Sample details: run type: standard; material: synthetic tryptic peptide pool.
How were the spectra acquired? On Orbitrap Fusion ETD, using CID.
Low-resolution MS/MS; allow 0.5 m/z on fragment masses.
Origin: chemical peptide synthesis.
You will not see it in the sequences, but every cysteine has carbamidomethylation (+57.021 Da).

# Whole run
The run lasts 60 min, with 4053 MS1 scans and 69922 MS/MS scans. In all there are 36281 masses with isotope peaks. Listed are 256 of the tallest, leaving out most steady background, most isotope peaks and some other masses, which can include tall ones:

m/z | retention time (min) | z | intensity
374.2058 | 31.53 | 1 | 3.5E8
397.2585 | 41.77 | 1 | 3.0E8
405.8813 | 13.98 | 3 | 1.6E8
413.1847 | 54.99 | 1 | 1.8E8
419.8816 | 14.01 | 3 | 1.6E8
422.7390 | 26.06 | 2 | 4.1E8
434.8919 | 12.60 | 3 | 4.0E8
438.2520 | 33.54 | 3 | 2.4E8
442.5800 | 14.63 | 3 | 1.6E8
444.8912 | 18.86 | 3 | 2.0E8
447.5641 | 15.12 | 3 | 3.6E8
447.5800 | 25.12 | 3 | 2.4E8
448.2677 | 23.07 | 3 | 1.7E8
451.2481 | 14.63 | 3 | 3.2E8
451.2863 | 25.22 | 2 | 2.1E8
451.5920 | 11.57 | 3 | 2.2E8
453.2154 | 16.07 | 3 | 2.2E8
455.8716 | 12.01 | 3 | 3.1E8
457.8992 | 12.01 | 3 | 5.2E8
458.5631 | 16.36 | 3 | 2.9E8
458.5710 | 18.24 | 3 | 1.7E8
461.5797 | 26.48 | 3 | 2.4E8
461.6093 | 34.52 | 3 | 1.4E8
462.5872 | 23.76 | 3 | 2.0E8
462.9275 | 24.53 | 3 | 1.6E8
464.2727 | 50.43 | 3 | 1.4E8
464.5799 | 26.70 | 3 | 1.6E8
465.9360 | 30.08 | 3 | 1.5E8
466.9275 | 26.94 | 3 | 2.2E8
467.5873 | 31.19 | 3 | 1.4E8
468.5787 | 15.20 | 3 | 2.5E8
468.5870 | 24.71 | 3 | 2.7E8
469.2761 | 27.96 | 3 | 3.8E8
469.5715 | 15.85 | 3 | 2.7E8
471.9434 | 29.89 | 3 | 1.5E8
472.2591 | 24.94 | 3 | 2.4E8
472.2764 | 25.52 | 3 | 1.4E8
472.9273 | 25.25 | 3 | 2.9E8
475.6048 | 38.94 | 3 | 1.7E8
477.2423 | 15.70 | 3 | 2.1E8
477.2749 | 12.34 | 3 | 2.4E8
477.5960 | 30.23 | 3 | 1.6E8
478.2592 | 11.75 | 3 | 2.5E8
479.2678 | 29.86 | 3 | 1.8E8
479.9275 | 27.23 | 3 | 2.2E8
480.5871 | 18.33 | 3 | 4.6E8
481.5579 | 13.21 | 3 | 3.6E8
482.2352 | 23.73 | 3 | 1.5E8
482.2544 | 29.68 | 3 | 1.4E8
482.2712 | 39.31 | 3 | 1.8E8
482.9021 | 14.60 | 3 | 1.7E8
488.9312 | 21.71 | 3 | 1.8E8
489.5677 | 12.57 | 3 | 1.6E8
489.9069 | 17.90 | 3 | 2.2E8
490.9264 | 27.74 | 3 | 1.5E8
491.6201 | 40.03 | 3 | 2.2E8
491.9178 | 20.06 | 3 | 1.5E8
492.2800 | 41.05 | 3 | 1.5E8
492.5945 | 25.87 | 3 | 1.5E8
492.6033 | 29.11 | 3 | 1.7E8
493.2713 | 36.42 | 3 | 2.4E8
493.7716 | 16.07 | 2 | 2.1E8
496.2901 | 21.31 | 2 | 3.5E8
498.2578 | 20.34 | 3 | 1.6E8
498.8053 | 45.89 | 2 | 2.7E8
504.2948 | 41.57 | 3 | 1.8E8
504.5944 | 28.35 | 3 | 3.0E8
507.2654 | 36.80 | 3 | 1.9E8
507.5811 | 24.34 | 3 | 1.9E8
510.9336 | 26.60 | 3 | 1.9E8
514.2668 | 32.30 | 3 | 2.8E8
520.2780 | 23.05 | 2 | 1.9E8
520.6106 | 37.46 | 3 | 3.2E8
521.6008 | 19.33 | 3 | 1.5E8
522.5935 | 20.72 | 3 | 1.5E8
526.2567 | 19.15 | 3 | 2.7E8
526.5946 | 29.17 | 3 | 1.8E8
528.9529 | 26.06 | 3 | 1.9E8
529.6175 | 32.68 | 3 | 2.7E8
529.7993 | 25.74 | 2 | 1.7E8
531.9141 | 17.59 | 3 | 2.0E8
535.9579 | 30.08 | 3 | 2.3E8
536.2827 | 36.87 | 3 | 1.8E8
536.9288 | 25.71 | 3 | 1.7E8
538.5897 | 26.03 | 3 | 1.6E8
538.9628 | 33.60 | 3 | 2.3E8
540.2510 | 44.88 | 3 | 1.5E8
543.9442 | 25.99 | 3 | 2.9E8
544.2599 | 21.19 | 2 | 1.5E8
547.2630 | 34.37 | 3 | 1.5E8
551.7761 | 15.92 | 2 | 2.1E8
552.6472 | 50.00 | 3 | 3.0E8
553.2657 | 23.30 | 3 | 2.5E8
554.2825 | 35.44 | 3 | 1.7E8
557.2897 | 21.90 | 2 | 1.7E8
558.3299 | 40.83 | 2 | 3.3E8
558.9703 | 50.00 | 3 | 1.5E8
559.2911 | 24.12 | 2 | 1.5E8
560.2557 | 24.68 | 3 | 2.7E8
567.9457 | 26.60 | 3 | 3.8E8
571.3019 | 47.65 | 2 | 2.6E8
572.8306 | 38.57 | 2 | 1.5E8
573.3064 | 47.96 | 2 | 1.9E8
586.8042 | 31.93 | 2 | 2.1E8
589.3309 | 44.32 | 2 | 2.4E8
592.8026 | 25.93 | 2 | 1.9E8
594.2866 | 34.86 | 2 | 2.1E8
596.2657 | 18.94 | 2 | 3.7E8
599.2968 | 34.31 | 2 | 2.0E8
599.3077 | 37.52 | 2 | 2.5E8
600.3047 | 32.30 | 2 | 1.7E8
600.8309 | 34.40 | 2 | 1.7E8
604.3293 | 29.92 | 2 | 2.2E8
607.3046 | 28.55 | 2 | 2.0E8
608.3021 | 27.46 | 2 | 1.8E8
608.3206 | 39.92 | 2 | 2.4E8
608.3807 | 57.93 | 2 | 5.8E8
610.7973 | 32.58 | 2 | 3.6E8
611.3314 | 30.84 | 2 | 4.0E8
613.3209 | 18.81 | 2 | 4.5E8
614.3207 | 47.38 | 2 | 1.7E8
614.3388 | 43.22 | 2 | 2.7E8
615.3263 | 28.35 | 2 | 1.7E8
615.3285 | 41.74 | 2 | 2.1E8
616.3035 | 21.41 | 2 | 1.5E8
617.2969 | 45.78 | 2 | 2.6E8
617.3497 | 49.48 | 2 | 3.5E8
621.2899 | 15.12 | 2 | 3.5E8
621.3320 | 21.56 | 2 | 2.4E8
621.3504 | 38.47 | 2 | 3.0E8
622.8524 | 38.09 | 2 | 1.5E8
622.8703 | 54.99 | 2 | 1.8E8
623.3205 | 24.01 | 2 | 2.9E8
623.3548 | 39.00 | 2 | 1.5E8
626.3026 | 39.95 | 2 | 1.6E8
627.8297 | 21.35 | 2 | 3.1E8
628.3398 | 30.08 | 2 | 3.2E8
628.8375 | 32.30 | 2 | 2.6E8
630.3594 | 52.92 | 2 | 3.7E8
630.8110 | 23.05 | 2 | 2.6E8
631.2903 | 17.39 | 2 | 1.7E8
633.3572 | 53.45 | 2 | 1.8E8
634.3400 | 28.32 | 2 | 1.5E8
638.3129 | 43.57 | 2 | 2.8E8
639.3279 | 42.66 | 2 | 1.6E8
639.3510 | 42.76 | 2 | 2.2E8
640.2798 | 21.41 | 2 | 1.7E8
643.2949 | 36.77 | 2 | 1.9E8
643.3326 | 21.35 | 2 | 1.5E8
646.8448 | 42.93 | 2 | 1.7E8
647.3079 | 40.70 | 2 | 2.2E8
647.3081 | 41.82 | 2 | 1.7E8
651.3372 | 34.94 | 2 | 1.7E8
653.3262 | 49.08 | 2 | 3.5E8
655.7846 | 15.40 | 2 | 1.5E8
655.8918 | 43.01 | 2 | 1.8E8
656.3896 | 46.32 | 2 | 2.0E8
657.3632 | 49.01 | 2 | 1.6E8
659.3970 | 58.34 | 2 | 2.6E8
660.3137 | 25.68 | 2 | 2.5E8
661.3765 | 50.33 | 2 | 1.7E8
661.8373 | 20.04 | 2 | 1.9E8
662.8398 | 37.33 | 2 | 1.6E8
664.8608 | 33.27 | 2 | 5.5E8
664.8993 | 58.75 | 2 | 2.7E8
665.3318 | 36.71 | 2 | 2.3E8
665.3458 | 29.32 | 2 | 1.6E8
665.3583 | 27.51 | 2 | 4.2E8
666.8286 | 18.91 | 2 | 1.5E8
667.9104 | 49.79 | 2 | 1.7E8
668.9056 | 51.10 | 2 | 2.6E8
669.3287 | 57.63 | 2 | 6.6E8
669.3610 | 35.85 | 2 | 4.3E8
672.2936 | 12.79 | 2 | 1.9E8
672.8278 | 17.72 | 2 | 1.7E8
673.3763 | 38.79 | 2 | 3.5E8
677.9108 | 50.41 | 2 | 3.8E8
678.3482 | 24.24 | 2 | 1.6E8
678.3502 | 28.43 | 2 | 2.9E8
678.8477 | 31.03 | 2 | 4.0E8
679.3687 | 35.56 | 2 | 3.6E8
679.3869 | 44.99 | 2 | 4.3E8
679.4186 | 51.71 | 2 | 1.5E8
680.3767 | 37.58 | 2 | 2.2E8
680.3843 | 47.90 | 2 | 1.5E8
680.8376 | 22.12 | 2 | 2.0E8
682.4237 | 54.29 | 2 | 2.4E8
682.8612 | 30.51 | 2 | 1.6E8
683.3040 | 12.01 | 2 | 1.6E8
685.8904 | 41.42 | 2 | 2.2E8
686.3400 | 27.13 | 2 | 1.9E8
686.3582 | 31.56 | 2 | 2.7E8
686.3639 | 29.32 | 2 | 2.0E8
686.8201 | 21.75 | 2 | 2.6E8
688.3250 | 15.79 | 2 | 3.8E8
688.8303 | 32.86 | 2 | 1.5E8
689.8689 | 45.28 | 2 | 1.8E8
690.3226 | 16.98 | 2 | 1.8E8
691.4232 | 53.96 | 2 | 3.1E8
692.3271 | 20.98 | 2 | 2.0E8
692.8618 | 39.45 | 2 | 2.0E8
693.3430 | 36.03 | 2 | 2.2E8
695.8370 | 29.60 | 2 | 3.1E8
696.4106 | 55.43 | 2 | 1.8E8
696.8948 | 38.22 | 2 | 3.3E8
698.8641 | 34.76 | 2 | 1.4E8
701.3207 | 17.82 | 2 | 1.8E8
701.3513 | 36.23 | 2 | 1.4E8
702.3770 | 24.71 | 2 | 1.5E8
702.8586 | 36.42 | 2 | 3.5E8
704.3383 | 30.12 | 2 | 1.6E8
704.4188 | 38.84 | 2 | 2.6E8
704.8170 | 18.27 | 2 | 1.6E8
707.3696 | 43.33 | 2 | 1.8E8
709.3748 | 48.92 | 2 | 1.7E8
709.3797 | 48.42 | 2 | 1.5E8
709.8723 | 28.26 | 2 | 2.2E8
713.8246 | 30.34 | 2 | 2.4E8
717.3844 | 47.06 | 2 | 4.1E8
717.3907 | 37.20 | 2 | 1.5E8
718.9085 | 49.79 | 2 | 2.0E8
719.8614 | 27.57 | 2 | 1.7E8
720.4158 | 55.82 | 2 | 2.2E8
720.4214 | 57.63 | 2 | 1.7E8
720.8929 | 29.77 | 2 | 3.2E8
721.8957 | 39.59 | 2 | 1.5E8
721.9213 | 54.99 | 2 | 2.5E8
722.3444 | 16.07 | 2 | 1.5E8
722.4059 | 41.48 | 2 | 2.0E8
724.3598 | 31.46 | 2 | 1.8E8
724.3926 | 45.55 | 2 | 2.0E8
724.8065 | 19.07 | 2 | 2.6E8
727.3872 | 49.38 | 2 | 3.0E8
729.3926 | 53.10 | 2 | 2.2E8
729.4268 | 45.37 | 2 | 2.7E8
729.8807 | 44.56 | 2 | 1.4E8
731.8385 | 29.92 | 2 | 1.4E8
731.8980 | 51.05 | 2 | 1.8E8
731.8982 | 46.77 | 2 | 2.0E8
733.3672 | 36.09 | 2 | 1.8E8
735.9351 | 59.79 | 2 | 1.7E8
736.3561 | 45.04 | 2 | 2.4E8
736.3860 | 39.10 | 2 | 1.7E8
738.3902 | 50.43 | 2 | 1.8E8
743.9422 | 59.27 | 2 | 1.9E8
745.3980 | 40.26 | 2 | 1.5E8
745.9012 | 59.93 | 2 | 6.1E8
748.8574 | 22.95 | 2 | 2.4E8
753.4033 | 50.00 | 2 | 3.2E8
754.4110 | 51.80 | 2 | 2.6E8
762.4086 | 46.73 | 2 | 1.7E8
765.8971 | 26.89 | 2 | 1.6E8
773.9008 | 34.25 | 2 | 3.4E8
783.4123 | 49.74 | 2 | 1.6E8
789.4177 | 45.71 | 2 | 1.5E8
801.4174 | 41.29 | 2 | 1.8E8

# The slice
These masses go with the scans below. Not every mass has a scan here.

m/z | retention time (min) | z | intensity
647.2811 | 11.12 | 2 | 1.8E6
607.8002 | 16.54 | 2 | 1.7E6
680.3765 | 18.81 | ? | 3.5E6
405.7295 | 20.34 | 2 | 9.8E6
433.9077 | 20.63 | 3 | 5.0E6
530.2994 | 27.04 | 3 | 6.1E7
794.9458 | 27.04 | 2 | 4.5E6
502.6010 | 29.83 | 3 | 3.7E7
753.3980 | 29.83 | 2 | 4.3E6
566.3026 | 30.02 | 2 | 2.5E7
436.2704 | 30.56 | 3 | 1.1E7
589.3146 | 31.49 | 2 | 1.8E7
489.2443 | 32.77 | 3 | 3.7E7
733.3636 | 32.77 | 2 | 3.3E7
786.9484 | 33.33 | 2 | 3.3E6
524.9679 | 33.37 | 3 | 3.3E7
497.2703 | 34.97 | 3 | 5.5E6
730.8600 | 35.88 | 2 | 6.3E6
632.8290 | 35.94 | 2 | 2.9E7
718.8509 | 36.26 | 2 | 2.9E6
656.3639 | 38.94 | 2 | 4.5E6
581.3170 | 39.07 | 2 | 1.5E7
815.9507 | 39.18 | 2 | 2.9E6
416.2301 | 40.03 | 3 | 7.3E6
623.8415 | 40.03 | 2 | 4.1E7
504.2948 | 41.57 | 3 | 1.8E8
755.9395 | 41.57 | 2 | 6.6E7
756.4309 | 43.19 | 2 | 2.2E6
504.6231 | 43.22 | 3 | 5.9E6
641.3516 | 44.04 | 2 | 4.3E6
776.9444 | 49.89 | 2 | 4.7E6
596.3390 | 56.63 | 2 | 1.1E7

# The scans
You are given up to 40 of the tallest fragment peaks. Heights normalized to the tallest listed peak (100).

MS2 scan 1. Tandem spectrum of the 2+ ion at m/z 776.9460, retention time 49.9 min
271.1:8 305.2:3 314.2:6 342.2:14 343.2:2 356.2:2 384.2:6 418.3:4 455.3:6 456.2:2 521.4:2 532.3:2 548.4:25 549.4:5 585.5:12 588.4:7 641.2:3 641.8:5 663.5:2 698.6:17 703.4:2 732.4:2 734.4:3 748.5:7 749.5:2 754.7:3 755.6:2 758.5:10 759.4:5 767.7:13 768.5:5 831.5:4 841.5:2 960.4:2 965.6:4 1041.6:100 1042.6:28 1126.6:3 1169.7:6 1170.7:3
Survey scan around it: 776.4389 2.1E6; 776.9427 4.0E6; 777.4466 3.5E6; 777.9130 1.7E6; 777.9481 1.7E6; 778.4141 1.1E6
Assigned peaks: 588.4: y5; 703.4: y6; 831.5: y7; 1041.6: y9; 521.4: y9^2; 1169.7: y10; 585.5: y10^2; 641.8: y11^2; 698.6: y12^2; 271.1: b2; 384.2: b3; 965.6: b8; 356.2: a3; 767.7: precursor-H2O^2; 1042.6: y9+i; 1170.7: y10+i
Best hit: [Acetyl]-DLLKPIQDVNSLR
Match probability: 85%

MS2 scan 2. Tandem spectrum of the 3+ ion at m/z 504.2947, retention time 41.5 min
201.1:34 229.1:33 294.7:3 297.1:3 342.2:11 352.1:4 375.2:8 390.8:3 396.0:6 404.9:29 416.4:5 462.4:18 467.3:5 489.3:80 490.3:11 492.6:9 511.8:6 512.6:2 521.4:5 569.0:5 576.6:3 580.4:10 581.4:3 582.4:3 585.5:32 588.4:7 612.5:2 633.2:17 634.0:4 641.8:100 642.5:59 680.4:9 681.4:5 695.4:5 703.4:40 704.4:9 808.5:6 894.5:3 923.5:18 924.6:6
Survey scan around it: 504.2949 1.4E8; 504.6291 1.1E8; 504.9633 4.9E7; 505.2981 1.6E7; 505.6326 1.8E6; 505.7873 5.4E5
Relative to scan 1, this peptide measures about 42.02 Da lighter. Recurring here: that scan's y5, y6, y9^2, y10^2 and y11^2. Moved by the same mass: that scan's b2 to 229.1, b3 to 342.2, b8 to 923.5.
Assigned peaks: 375.2: y3; 489.3: y4; 588.4: y5; 294.7: y5^2; 703.4: y6; 352.1: y6^2; 416.4: y7^2; 521.4: y9^2; 585.5: y10^2; 641.8: y11^2; 229.1: b2; 342.2: b3; 680.4: b6; 808.5: b7; 404.9: b7^2; 923.5: b8; 462.4: b8^2; 511.8: b9^2; 569.0: b10^2; 612.5: b11^2; 201.1: a2; 490.3: y4+i; 681.4: b6+i; 704.4: y6+i; 924.6: b8+i
Best hit: DLLKPIQDVNSLR
Match probability: 99%

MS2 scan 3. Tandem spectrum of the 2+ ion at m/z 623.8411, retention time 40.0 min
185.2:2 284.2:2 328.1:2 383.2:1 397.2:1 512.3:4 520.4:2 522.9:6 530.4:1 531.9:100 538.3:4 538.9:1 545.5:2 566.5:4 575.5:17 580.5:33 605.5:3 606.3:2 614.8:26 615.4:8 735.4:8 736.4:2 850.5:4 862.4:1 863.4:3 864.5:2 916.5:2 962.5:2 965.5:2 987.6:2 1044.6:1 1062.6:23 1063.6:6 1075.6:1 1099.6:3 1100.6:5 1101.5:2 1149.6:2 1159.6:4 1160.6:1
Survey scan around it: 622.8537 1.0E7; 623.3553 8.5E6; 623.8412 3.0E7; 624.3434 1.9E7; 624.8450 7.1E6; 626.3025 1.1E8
Assigned peaks: 520.4: y4; 735.4: y6; 850.5: y7; 1062.6: y9; 531.9: y9^2; 575.5: y10^2; 397.2: b4; 512.3: b5; 987.6: b9; 1100.6: b10; 1044.6: y9-H2O; 522.9: y9-H2O^2; 566.5: y10-H2O^2; 614.8: precursor-H2O^2; 736.4: y6+i; 1063.6: y9+i; 1101.5: b10+i
Best hit: PSPDDSKFLLK
Match probability: 99%

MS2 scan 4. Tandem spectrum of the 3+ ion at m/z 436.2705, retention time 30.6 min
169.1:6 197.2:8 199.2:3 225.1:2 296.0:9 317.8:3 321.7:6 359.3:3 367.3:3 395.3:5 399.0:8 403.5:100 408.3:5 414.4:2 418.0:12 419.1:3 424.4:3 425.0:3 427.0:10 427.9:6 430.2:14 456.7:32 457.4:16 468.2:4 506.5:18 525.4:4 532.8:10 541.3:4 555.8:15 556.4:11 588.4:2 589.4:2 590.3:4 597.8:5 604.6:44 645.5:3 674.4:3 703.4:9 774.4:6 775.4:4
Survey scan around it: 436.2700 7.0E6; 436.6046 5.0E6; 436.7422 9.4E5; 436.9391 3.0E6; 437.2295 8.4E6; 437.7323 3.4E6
Assigned peaks: 590.3: y5; 456.7: y8^2; 506.5: y9^2; 555.8: y10^2; 604.6: y11^2; 403.5: y11^3; 197.2: b2; 395.3: b4; 589.4: b6; 359.3: b7^2; 399.0: b8-H2O^2; 169.1: a2; 296.0: b3 or y5^2; 430.2: precursor-H2O^3
Best hit: VPVVPPKPQFAK
Match probability: 99%

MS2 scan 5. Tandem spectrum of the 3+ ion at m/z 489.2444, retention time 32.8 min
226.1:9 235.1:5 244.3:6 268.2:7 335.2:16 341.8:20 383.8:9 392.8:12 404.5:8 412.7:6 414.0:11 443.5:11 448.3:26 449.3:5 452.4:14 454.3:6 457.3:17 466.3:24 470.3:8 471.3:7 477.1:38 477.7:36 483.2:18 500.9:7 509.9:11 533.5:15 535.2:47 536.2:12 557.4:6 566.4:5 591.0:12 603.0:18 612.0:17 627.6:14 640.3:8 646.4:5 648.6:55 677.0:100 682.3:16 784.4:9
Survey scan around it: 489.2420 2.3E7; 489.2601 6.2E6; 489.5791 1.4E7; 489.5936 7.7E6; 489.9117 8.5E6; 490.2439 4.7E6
Assigned peaks: 335.2: y2; 448.3: y3; 535.2: y4; 268.2: y4^2; 682.3: y5; 341.8: y5^2; 414.0: y7^2; 612.0: y11^2; 244.3: b2; 454.3: b4; 640.3: b6; 784.4: b8; 392.8: b8^2; 466.3: b9^2; 509.9: b10^2; 566.4: b11^2; 646.4: b12^2; 226.1: b2-H2O; 383.8: b8-H2O^2; 457.3: b9-H2O^2; 500.9: b10-H2O^2; 557.4: b11-H2O^2; 449.3: y3+i; 536.2: y4+i
Best hit: DKPLGEGSFSICR
Match probability: 99%

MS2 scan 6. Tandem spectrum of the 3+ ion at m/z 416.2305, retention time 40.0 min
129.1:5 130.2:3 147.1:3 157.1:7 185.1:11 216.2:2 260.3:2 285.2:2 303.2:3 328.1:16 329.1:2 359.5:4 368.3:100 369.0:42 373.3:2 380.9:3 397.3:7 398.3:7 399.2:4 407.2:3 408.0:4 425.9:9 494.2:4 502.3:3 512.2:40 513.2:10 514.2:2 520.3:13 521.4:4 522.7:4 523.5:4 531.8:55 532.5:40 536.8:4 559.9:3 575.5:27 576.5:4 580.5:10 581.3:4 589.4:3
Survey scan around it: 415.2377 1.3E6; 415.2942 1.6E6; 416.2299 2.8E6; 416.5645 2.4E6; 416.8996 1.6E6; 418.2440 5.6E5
Same neutral mass as scan 3, in a different charge state and at about the same time. The peaks in common include that scan's b4, b5, y4, y9^2 and y10^2.
Assigned peaks: 147.1: y1; 260.3: y2; 373.3: y3; 520.3: y4; 368.3: y6^2; 425.9: y7^2; 531.8: y9^2; 575.5: y10^2; 185.1: b2; 397.3: b4; 512.2: b5; 129.1: y1-H2O; 157.1: a2; 513.2: b5+i; 521.4: y4+i
Best hit: PSPDDSKFLLK
Match probability: 99%

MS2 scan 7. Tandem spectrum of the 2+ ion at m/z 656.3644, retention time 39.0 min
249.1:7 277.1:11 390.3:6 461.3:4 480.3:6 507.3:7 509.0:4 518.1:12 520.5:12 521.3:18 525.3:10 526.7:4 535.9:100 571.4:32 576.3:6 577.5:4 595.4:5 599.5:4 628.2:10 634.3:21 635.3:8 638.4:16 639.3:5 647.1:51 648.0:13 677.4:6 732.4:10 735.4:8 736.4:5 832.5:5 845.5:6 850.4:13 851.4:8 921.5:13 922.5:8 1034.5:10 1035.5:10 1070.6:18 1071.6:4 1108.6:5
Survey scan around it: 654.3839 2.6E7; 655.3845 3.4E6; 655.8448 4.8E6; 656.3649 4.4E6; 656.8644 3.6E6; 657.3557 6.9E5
Assigned peaks: 480.3: y4; 595.4: y5; 732.4: y6; 845.5: y7; 1070.6: y9; 535.9: y9^2; 571.4: y10^2; 628.2: y11^2; 832.5: b8; 1108.6: b10; 647.1: precursor-H2O^2; 1071.6: y9+i
Best hit: GLAPQIHDLYGK
Match probability: 90%

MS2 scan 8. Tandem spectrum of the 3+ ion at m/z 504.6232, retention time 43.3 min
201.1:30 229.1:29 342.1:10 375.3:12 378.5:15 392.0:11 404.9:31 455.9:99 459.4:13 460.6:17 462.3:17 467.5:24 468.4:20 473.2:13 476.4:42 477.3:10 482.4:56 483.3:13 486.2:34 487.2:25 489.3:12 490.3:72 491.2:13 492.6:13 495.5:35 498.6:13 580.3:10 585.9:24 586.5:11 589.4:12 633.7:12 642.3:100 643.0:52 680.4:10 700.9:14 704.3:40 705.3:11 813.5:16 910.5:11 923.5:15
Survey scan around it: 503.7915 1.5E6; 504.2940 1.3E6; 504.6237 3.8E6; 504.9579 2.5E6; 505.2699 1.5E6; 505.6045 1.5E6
Against scan 2, this peptide measures about 0.99 Da heavier. Shared peaks include scan 2's b3, b6, b7^2, b8, b8^2, y3, y10^2 and y11^2.
Assigned peaks: 375.3: y3; 490.3: y4; 589.4: y5; 704.3: y6; 585.9: y10^2; 642.3: y11^2; 229.1: b2; 342.1: b3; 680.4: b6; 404.9: b7^2; 923.5: b8; 462.3: b8^2; 201.1: a2; 473.2: y8^2 or y4-NH3; 491.2: y4+i; 705.3: y6+i
Best hit: DLLKPIQDVN[Deamidated]SLR
Match probability: 98%

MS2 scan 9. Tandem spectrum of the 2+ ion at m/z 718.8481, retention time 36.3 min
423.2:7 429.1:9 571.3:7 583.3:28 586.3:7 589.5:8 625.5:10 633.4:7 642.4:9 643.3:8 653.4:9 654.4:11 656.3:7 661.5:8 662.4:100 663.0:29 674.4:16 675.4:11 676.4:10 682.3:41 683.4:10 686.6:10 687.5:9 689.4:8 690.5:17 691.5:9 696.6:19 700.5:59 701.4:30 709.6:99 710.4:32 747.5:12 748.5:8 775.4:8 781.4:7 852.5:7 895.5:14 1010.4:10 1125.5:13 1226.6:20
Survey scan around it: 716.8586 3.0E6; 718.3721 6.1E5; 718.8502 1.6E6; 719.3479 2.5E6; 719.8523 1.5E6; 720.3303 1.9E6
Assigned peaks: 423.2: y3; 583.3: y4; 682.3: y5; 781.4: y6; 895.5: y7; 1010.4: y8; 1125.5: y9; 1226.6: y10; 662.4: y11^2; 656.3: b6; 653.4: y11-H2O^2; 709.6: precursor-H2O^2; 683.4: y5+i
Best hit: IPTDDNVVCFTR
Match probability: 99%

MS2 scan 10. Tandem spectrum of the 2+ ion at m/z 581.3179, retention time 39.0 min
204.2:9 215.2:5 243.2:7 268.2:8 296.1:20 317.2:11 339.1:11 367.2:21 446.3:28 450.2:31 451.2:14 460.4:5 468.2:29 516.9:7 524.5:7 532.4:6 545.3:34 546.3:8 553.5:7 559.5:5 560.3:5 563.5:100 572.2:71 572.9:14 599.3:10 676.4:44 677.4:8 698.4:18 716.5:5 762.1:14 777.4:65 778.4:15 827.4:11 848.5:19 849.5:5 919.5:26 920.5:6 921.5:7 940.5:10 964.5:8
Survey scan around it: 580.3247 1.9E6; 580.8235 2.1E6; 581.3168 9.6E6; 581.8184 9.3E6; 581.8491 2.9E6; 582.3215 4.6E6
Assigned peaks: 204.2: y2; 317.2: y3; 446.3: y4; 545.3: y5; 676.4: y6; 777.4: y7; 848.5: y8; 919.5: y9; 460.4: y9^2; 516.9: y10^2; 243.2: b2; 716.5: b7; 296.1: b3-H2O; 367.2: b4-H2O; 468.2: b5-H2O; 599.3: b6-H2O; 698.4: b7-H2O; 827.4: b8-H2O; 940.5: b9-H2O; 215.2: a2; 572.2: precursor-H2O^2; 546.3: y5+i; 677.4: y6+i; 778.4: y7+i; 849.5: y8+i; 920.5: y9+i
Best hit: ELAATMVELGK
Match probability: 99%

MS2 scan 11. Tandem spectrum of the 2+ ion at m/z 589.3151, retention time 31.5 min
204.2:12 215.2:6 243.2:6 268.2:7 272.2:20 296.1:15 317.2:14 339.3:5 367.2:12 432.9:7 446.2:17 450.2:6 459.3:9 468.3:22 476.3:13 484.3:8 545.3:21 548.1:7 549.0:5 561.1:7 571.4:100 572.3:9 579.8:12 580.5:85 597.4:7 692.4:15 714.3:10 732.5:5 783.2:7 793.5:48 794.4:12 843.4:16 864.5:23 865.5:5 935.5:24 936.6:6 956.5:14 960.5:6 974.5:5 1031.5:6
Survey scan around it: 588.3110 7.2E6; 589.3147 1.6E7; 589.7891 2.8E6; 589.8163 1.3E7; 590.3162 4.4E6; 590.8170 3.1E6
Compared with scan 10, this peptide measures about 15.99 Da heavier. Recurring here: that scan's b2, y2, y3, y4 and y5. Shifted by that mass: scan 10's b7 to 732.5, y6 to 692.4, y7 to 793.5, y8 to 864.5, y9 to 935.5.
Assigned peaks: 204.2: y2; 317.2: y3; 446.2: y4; 545.3: y5; 692.4: y6; 793.5: y7; 864.5: y8; 432.9: y8^2; 935.5: y9; 243.2: b2; 732.5: b7; 974.5: b9; 459.3: y9-H2O^2; 296.1: b3-H2O; 367.2: b4-H2O; 714.3: b7-H2O; 843.4: b8-H2O; 956.5: b9-H2O; 215.2: a2; 468.3: y9^2 or b5-H2O; 580.5: precursor-H2O^2; 794.4: y7+i; 865.5: y8+i; 936.6: y9+i
Best hit: ELAATM[Oxidation]VELGK
Match probability: 99%

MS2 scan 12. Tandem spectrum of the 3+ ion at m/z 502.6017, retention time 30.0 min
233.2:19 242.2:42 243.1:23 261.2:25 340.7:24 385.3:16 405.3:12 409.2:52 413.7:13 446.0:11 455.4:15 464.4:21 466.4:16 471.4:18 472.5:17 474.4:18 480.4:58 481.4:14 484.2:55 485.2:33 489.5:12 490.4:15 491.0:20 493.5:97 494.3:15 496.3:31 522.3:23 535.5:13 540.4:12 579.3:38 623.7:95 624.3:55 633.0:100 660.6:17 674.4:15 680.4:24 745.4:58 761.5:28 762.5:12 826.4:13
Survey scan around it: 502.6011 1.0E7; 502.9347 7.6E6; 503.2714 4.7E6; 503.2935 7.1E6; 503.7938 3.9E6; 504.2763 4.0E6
Assigned peaks: 409.2: y3; 522.3: y4; 579.3: y5; 680.4: y6; 340.7: y6^2; 633.0: y11^2; 242.2: b2; 826.4: b7; 413.7: b7^2; 464.4: b8^2; 455.4: b8-H2O^2; 540.4: b10-H2O^2 or y9-NH3^2
Best hit: IKPATWETGISM[Oxidation]R
Match probability: 99%

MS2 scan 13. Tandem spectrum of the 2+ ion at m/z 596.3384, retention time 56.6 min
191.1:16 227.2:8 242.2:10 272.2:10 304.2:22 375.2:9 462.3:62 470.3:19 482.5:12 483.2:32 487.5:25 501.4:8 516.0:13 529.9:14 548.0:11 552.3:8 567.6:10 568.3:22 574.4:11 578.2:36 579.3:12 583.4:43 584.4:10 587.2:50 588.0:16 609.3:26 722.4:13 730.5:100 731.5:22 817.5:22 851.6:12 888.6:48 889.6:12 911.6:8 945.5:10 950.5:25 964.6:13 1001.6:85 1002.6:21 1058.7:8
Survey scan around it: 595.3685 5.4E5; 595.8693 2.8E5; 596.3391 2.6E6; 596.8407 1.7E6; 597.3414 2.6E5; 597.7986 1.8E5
Assigned peaks: 191.1: y2; 304.2: y3; 375.2: y4; 462.3: y5; 609.3: y6; 722.4: y7; 950.5: y9; 242.2: b2; 470.3: b4; 583.4: b5; 730.5: b6; 817.5: b7; 888.6: b8; 1001.6: b9; 501.4: b9^2; 1058.7: b10; 529.9: b10^2; 587.2: precursor-H2O^2; 584.4: b5+i; 731.5: b6+i; 889.6: b8+i; 1002.6: b9+i
Best hit: IKLDLFSALGD
Match probability: 99%

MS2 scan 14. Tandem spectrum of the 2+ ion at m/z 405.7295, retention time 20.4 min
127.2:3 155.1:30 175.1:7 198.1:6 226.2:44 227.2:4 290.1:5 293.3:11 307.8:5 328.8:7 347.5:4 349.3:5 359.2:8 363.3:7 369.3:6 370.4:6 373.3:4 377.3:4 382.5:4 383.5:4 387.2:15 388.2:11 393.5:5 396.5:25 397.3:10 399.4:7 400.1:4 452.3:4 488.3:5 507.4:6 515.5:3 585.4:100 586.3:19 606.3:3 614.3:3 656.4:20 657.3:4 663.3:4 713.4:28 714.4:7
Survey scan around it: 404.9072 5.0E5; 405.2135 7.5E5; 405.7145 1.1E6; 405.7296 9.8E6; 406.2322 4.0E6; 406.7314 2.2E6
Assigned peaks: 175.1: y1; 359.2: y3; 488.3: y4; 585.4: y5; 293.3: y5^2; 656.4: y6; 328.8: y6^2; 713.4: y7; 155.1: b2; 226.2: b3; 452.3: b5; 127.2: a2; 198.1: a3; 396.5: precursor-H2O^2; 586.3: y5+i; 657.3: y6+i; 714.4: y7+i
Best hit: PGAPEALR
Match probability: 99%

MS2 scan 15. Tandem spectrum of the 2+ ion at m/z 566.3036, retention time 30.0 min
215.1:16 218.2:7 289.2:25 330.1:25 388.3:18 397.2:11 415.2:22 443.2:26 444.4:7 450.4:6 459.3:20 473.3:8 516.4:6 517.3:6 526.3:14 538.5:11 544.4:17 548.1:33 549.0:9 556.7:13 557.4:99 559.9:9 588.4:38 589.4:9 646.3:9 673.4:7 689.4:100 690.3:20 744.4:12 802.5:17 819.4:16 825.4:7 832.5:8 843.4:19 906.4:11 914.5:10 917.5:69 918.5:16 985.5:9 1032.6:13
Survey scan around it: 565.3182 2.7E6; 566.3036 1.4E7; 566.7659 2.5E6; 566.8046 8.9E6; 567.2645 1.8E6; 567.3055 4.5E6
Assigned peaks: 218.2: y2; 289.2: y3; 388.3: y4; 459.3: y5; 588.4: y6; 689.4: y7; 802.5: y8; 917.5: y9; 1032.6: y10; 215.1: b2; 330.1: b3; 443.2: b4; 544.4: b5; 673.4: b6; 744.4: b7; 843.4: b8; 914.5: b9; 985.5: b10; 450.4: y9-H2O^2; 526.3: b5-H2O; 825.4: b8-H2O; 415.2: a4; 516.4: a5; 557.4: precursor-H2O^2; 444.4: b4+i; 589.4: y6+i; 690.3: y7+i; 918.5: y9+i
Best hit: VDDLTEAVAAK
Match probability: 99%

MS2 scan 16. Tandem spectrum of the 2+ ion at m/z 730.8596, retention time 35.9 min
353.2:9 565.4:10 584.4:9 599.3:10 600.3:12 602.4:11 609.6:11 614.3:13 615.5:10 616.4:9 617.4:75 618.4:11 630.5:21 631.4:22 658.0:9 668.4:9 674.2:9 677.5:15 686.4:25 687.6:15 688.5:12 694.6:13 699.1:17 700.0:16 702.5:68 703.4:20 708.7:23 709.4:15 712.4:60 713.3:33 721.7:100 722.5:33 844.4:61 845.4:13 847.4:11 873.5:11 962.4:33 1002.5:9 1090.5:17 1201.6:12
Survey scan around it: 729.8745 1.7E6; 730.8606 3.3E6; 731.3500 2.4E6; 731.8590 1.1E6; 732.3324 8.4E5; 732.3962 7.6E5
Assigned peaks: -
Best hit: unassigned

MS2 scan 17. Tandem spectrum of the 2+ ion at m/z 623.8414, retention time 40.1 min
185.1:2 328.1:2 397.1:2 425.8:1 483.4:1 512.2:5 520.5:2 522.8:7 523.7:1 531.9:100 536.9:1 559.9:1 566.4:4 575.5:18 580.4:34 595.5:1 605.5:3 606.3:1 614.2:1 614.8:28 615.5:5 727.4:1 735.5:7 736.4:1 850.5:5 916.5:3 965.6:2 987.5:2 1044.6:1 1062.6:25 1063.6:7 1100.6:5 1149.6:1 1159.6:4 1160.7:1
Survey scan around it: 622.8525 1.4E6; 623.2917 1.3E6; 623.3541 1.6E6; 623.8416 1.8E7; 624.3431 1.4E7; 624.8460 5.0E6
The same precursor as scan 3 and at about the same time. Shared peaks include scan 3's b9, b10, y4, y6, y7, y9, y9^2 and y10^2.
Assigned peaks: 520.5: y4; 735.5: y6; 850.5: y7; 965.6: y8; 1062.6: y9; 531.9: y9^2; 575.5: y10^2; 185.1: b2; 397.1: b4; 512.2: b5; 727.4: b7; 987.5: b9; 1100.6: b10; 1044.6: y9-H2O; 522.8: y9-H2O^2; 566.4: y10-H2O^2; 614.8: precursor-H2O^2; 736.4: y6+i; 1063.6: y9+i
Best hit: PSPDDSKFLLK
Match probability: 99%

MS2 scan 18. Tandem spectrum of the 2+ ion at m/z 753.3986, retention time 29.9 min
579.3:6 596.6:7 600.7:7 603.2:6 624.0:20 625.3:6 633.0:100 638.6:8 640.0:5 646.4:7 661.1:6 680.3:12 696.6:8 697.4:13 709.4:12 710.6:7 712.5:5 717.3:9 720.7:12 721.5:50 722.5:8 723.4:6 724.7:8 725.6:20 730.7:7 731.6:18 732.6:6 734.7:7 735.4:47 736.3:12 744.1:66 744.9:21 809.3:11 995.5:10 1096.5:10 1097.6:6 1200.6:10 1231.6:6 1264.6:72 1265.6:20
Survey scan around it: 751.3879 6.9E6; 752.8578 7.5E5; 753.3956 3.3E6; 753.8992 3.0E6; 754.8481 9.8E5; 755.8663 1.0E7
The same neutral mass as scan 12, at another charge and at about the same time. Recurring here: that scan's y5, y6 and y11^2.
Assigned peaks: 579.3: y5; 680.3: y6; 809.3: y7; 995.5: y8; 1096.5: y9; 1264.6: y11; 633.0: y11^2; 697.4: b6; 1097.6: b10; 624.0: y11-H2O^2; 744.1: precursor-H2O^2; 1265.6: y11+i
Best hit: IKPATWETGISM[Oxidation]R
Match probability: 99%

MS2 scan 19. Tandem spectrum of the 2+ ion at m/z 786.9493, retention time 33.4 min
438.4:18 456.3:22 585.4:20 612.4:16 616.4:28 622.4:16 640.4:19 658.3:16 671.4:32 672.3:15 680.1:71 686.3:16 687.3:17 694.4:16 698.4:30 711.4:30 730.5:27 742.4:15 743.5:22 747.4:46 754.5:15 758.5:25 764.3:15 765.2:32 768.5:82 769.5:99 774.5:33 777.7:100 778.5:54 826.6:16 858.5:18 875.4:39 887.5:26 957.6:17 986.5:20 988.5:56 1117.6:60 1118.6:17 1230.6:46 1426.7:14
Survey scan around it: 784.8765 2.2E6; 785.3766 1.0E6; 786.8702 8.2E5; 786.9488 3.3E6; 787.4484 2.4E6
Assigned peaks: 616.4: y5; 747.4: y6; 875.4: y7; 988.5: y8; 1117.6: y9; 1230.6: y10; 680.1: y11^2; 730.5: y12^2; 456.3: b4; 585.4: b5; 698.4: b6; 826.6: b7; 957.6: b8; 1426.7: b12; 858.5: y7-NH3; 438.4: b4-H2O; 777.7: precursor-H2O^2; 1118.6: y9+i
Best hit: ITKLELQMNQNIK
Match probability: 99%

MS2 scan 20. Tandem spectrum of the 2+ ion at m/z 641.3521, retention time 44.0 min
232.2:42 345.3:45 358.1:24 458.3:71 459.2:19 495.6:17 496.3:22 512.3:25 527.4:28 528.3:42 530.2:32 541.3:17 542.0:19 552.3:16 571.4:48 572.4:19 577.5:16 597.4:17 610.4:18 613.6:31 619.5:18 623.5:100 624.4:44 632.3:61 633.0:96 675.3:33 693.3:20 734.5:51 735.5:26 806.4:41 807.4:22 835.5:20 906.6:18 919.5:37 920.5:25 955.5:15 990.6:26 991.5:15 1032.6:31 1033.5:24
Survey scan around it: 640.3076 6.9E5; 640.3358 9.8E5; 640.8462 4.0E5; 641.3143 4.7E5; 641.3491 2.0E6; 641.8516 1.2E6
Assigned peaks: 232.2: y2; 345.3: y3; 458.3: y4; 571.4: y5; 734.5: y6; 835.5: y7; 906.6: y8; 527.4: y9^2; 358.1: b3-H2O; 530.2: b5-H2O; 693.3: b6-H2O; 806.4: b7-H2O; 919.5: b8-H2O; 1032.6: b9-H2O; 632.3: precursor-H2O^2; 459.2: y4+i; 572.4: y5+i; 735.5: y6+i; 807.4: b7-H2O+i; 920.5: b8-H2O+i; 1033.5: b9-H2O+i
Best hit: EVM[Oxidation]ATYILLGR
Match probability: 99%

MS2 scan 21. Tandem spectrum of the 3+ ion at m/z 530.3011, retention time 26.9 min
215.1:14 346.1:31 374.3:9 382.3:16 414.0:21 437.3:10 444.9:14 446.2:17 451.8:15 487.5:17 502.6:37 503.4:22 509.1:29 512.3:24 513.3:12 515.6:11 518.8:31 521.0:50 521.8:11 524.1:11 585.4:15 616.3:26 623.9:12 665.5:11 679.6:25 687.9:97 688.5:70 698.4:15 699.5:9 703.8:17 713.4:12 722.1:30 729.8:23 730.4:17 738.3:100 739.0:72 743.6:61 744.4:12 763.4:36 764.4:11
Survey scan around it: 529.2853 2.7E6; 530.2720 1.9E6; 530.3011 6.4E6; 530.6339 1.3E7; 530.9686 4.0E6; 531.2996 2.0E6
Against scan 19, this peptide measures about 16.00 Da heavier. Shared peaks include that scan's b5, b6 and y5. Moved by the same mass, divided by the ion's charge: that scan's y6 to 763.4, y11^2 to 687.9, y12^2 to 738.3.
Assigned peaks: 374.3: y3; 616.3: y5; 763.4: y6; 382.3: y6^2; 446.2: y7^2; 623.9: y10^2; 687.9: y11^2; 738.3: y12^2; 215.1: b2; 585.4: b5; 698.4: b6; 414.0: b7^2; 487.5: b8^2; 665.5: b11^2; 722.1: b12^2; 502.6: y8^2 or y4; 764.4: y6+i
Best hit: ITKLELQM[Oxidation]NQNIK
Match probability: 99%

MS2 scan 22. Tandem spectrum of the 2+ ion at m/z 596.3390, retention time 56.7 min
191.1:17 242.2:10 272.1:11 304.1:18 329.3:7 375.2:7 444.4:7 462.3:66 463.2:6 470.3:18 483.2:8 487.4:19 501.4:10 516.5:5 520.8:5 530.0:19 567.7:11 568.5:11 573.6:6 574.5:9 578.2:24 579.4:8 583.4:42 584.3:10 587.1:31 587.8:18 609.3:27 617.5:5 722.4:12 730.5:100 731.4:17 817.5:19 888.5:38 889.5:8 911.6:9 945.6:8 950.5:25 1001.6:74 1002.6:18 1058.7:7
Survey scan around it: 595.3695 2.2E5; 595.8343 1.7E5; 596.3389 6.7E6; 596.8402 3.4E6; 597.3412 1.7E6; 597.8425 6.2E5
Same precursor as scan 13 and at about the same time. Recurring here: scan 13's b10^2, y2, y3, y4, y5, y6, y7 and y9.
Assigned peaks: 191.1: y2; 304.1: y3; 375.2: y4; 462.3: y5; 609.3: y6; 722.4: y7; 950.5: y9; 242.2: b2; 470.3: b4; 583.4: b5; 730.5: b6; 817.5: b7; 888.5: b8; 1001.6: b9; 501.4: b9^2; 1058.7: b10; 530.0: b10^2; 520.8: b10-H2O^2; 587.1: precursor-H2O^2; 463.2: y5+i; 584.3: b5+i; 731.4: b6+i; 889.5: b8+i; 1002.6: b9+i
Best hit: IKLDLFSALGD
Match probability: 99%

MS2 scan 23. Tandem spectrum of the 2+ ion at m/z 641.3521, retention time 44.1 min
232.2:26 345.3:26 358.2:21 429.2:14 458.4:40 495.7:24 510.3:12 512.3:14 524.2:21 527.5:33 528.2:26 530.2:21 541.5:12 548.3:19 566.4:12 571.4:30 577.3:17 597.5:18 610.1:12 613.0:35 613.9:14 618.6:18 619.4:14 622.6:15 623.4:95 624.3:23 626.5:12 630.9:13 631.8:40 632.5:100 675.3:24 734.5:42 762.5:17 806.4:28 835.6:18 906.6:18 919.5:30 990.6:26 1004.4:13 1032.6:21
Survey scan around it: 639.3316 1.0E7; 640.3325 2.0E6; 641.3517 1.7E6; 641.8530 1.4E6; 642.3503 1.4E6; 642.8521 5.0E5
The same precursor as scan 20 and at about the same time. The peaks in common include that scan's y2, y3, y4, y5, y6, y7, y8 and y9^2.
Assigned peaks: 232.2: y2; 345.3: y3; 458.4: y4; 571.4: y5; 734.5: y6; 835.6: y7; 906.6: y8; 527.5: y9^2; 548.3: b5; 358.2: b3-H2O; 429.2: b4-H2O; 530.2: b5-H2O; 806.4: b7-H2O; 919.5: b8-H2O; 1032.6: b9-H2O; 632.5: precursor-H2O^2
Best hit: EVM[Oxidation]ATYILLGR
Match probability: 99%

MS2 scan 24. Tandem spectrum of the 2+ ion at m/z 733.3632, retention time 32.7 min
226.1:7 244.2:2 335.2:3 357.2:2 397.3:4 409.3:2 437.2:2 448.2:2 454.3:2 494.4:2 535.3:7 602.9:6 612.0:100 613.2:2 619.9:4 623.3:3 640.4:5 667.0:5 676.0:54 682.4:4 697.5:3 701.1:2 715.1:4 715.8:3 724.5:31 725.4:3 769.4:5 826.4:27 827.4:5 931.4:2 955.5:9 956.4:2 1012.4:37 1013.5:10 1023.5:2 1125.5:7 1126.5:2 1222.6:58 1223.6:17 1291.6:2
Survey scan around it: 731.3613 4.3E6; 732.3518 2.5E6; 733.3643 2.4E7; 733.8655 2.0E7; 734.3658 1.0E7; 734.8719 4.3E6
The same neutral mass as scan 5, in a different charge state and at about the same time. Shared peaks include scan 5's b2, b4, b6, y2, y3, y4, y5 and y11^2.
Assigned peaks: 335.2: y2; 448.2: y3; 535.3: y4; 682.4: y5; 769.4: y6; 826.4: y7; 955.5: y8; 1012.4: y9; 1125.5: y10; 1222.6: y11; 612.0: y11^2; 676.0: y12^2; 244.2: b2; 454.3: b4; 640.4: b6; 697.5: b7; 931.4: b9; 1291.6: b12; 602.9: y11-H2O^2; 667.0: y12-H2O^2; 226.1: b2-H2O; 437.2: b4-NH3; 494.4: b5-NH3; 623.3: b6-NH3; 724.5: precursor-H2O^2; 827.4: y7+i; 956.4: y8+i; 1013.5: y9+i; 1126.5: y10+i; 1223.6: y11+i
Best hit: DKPLGEGSFSICR
Match probability: 99%

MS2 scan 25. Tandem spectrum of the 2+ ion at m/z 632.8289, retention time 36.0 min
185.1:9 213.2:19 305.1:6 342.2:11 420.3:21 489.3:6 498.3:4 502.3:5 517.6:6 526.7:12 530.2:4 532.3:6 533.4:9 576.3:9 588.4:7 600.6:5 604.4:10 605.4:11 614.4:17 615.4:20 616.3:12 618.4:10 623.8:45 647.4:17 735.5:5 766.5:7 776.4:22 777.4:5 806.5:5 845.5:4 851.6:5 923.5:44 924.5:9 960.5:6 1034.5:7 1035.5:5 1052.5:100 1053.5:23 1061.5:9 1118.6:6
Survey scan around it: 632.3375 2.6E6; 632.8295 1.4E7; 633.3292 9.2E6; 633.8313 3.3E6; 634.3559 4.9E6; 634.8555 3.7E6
Assigned peaks: 305.1: y3; 420.3: y4; 533.4: y5; 647.4: y6; 776.4: y7; 923.5: y8; 1052.5: y9; 526.7: y9^2; 576.3: y10^2; 213.2: b2; 342.2: b3; 489.3: b4; 618.4: b5; 845.5: b7; 960.5: b8; 1118.6: b10; 1034.5: y9-H2O; 185.1: a2; 623.8: precursor-H2O^2; 777.4: y7+i; 924.5: y8+i; 1053.5: y9+i
Best hit: LVEFENIDSAK
Match probability: 99%

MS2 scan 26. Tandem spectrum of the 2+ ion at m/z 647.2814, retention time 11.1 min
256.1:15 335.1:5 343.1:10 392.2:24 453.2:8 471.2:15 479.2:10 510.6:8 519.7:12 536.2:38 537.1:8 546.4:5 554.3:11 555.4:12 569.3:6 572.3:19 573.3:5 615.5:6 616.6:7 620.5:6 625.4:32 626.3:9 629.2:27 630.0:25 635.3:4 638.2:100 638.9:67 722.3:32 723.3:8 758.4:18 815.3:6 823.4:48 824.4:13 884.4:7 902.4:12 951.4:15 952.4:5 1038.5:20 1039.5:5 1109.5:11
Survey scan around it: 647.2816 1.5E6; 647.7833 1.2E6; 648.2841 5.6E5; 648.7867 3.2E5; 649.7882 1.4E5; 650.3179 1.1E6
Assigned peaks: 335.1: y2; 392.2: y3; 479.2: y4; 536.2: y5; 722.3: y7; 823.4: y8; 951.4: y9; 1038.5: y10; 519.7: y10^2; 1109.5: y11; 256.1: b3; 343.1: b4; 471.2: b5; 572.3: b6; 758.4: b8; 815.3: b9; 902.4: b10; 546.4: y11-H2O^2; 453.2: b5-H2O; 554.3: b6-H2O; 625.4: b7-H2O; 884.4: b10-H2O; 555.4: y11^2 or b6-NH3; 638.2: precursor-H2O^2; 537.1: y5+i; 573.3: b6+i; 723.3: y7+i; 824.4: y8+i; 952.4: y9+i; 1039.5: y10+i
Best hit: [Delta:H(2)C(2)]-SAASQTADGSGCR
Match probability: 85%

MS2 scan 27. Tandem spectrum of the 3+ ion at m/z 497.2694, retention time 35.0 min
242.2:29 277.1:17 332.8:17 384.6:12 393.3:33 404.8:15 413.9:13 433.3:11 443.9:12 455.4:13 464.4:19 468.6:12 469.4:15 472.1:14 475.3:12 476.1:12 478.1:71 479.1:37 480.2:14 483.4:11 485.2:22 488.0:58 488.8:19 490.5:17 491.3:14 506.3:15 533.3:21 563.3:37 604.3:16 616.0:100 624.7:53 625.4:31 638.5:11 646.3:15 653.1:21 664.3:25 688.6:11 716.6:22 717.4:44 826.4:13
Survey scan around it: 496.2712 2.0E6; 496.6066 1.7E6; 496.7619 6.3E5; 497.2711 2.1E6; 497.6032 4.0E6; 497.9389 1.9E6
Compared with scan 18, the neutral mass is about 16.00 Da lighter. Shifted by that mass, divided by the ion's charge: scan 18's y5 to 563.3, y6 to 664.3, y11^2 to 624.7.
Assigned peaks: 393.3: y3; 506.3: y4; 563.3: y5; 664.3: y6; 332.8: y6^2; 490.5: y8^2; 624.7: y11^2; 242.2: b2; 826.4: b7; 413.9: b7^2; 464.4: b8^2; 404.8: b7-H2O^2; 455.4: b8-H2O^2; 483.4: a5
Best hit: IKPATWETGISMR
Match probability: 99%

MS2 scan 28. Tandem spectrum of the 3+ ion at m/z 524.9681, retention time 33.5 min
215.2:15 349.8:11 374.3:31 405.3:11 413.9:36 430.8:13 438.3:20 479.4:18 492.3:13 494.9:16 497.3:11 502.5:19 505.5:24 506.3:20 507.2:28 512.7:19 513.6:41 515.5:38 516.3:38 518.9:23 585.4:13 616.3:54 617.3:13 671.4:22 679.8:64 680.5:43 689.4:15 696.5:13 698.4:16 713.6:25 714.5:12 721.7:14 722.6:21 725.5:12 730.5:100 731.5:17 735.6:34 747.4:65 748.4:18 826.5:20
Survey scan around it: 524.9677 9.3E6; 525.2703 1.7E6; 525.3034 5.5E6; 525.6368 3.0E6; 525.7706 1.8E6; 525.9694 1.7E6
The same neutral mass as scan 19, in a different charge state and at about the same time. The peaks in common include scan 19's b5, b6, b7, y5, y6, y11^2 and y12^2.
Assigned peaks: 374.3: y3; 616.3: y5; 747.4: y6; 494.9: y8^2; 679.8: y11^2; 730.5: y12^2; 215.2: b2; 585.4: b5; 698.4: b6; 349.8: b6^2; 826.5: b7; 413.9: b7^2; 479.4: b8^2; 438.3: y7^2 or b4-H2O; 617.3: y5+i; 748.4: y6+i
Best hit: ITKLELQMNQNIK
Match probability: 99%

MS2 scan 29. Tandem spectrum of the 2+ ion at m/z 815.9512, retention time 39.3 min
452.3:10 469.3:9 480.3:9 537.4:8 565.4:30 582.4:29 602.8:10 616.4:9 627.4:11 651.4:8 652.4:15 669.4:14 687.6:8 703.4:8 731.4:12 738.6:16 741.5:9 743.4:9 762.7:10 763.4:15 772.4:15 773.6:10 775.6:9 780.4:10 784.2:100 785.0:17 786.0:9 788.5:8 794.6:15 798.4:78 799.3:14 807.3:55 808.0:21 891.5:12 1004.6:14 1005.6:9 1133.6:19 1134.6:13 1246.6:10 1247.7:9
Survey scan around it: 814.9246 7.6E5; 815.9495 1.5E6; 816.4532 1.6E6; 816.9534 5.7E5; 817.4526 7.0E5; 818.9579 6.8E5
Compared with scan 21, the neutral mass is about 42.01 Da heavier. The peaks in common include that scan's y5, y6 and y12^2. Moved by the same mass: scan 21's b5 to 627.4.
Assigned peaks: 616.4: y5; 763.4: y6; 891.5: y7; 1004.6: y8; 1133.6: y9; 1246.6: y10; 738.6: y12^2; 627.4: b5; 565.4: b9^2; 480.3: b4-H2O; 807.3: precursor-H2O^2; 1005.6: y8+i; 1134.6: y9+i; 1247.7: y10+i
Best hit: [Acetyl]-ITKLELQM[Oxidation]NQNIK
Match probability: 85%

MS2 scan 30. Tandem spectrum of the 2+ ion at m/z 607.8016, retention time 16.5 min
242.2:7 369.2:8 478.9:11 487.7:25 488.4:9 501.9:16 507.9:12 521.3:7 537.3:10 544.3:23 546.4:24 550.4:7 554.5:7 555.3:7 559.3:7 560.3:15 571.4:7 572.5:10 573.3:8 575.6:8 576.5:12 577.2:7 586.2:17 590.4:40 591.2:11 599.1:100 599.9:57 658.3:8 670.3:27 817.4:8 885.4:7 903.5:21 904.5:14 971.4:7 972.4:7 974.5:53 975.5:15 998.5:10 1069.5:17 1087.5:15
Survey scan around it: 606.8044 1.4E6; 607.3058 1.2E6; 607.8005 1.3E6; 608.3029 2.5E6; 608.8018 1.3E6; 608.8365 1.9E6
Assigned peaks: 571.4: y5; 903.5: y8; 501.9: y9^2; 550.4: y10^2; 369.2: b4; 971.4: b9; 554.5: y5-NH3; 885.4: y8-H2O; 599.1: precursor-H2O^2; 904.5: y8+i
Best hit: DPVGQM[Oxidation]VNNPK
Match probability: 99%

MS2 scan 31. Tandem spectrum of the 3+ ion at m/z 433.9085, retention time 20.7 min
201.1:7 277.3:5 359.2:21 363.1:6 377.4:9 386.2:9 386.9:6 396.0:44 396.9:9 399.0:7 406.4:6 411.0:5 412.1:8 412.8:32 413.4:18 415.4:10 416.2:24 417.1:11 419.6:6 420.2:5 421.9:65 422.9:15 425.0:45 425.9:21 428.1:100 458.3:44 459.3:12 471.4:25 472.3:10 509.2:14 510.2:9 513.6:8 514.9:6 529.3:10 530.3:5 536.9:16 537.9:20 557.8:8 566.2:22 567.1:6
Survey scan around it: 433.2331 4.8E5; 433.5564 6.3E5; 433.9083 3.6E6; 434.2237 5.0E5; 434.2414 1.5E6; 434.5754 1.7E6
Assigned peaks: 386.2: y7^2; 201.1: b2; 529.3: b6; 412.8: b9-H2O^2 or y8-H2O^2; 421.9: y8^2 or b9^2; 458.3: y4 or b5; 428.1: precursor-H2O^3
Best hit: SIGSLAANKSSHK
Match probability: 20%
Could also be: EDNIGNQLLRK 5%
More than one peptide fits the precursor and some of the fragments.

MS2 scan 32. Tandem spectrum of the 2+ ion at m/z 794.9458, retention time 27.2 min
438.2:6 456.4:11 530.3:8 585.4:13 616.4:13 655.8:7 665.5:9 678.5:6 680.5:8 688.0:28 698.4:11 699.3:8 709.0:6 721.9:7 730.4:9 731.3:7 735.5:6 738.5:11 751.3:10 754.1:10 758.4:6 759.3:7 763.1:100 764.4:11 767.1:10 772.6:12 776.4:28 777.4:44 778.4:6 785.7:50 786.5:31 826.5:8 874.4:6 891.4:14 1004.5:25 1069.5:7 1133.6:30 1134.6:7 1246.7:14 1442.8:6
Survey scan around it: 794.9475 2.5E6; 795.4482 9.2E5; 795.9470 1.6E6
The same neutral mass as scan 21, at another charge and at about the same time. Shared peaks include scan 21's b5, b6, b11^2, b12^2, y5, y11^2 and y12^2.
Assigned peaks: 616.4: y5; 891.4: y7; 1004.5: y8; 1133.6: y9; 1246.7: y10; 688.0: y11^2; 738.5: y12^2; 456.4: b4; 585.4: b5; 698.4: b6; 826.5: b7; 665.5: b11^2; 1442.8: b12; 721.9: b12^2; 874.4: y7-NH3; 438.2: b4-H2O; 680.5: b6-H2O; 1069.5: b9-H2O; 785.7: precursor-H2O^2; 1134.6: y9+i
Best hit: ITKLELQM[Oxidation]NQNIK
Match probability: 99%

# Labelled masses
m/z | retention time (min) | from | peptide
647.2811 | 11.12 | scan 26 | [Delta:H(2)C(2)]-SAASQTADGSGCR
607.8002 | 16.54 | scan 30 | DPVGQM[Oxidation]VNNPK
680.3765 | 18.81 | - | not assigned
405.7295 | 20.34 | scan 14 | PGAPEALR
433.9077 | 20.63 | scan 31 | SIGSLAANKSSHK (only a guess)
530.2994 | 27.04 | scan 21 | ITKLELQM[Oxidation]NQNIK
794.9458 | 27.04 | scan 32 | ITKLELQM[Oxidation]NQNIK
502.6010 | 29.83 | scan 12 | IKPATWETGISM[Oxidation]R
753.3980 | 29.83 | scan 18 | IKPATWETGISM[Oxidation]R
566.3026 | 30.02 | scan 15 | VDDLTEAVAAK
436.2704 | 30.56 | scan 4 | VPVVPPKPQFAK
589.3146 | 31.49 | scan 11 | ELAATM[Oxidation]VELGK
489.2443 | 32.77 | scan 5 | DKPLGEGSFSICR
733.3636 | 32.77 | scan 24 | DKPLGEGSFSICR
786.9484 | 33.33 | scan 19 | ITKLELQMNQNIK
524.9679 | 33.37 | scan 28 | ITKLELQMNQNIK
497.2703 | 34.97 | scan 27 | IKPATWETGISMR
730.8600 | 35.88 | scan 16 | not assigned
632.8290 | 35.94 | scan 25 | LVEFENIDSAK
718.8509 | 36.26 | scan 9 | IPTDDNVVCFTR
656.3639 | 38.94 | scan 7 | GLAPQIHDLYGK
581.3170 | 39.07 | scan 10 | ELAATMVELGK
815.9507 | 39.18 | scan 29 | [Acetyl]-ITKLELQM[Oxidation]NQNIK
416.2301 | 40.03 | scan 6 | PSPDDSKFLLK
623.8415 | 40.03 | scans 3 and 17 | PSPDDSKFLLK
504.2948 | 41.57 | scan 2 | DLLKPIQDVNSLR
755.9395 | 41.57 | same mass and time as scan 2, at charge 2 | DLLKPIQDVNSLR
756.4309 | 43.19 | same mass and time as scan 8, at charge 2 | DLLKPIQDVN[Deamidated]SLR
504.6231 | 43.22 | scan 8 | DLLKPIQDVN[Deamidated]SLR
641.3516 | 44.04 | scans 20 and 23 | EVM[Oxidation]ATYILLGR
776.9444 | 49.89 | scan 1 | [Acetyl]-DLLKPIQDVNSLR
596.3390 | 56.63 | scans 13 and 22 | IKLDLFSALGD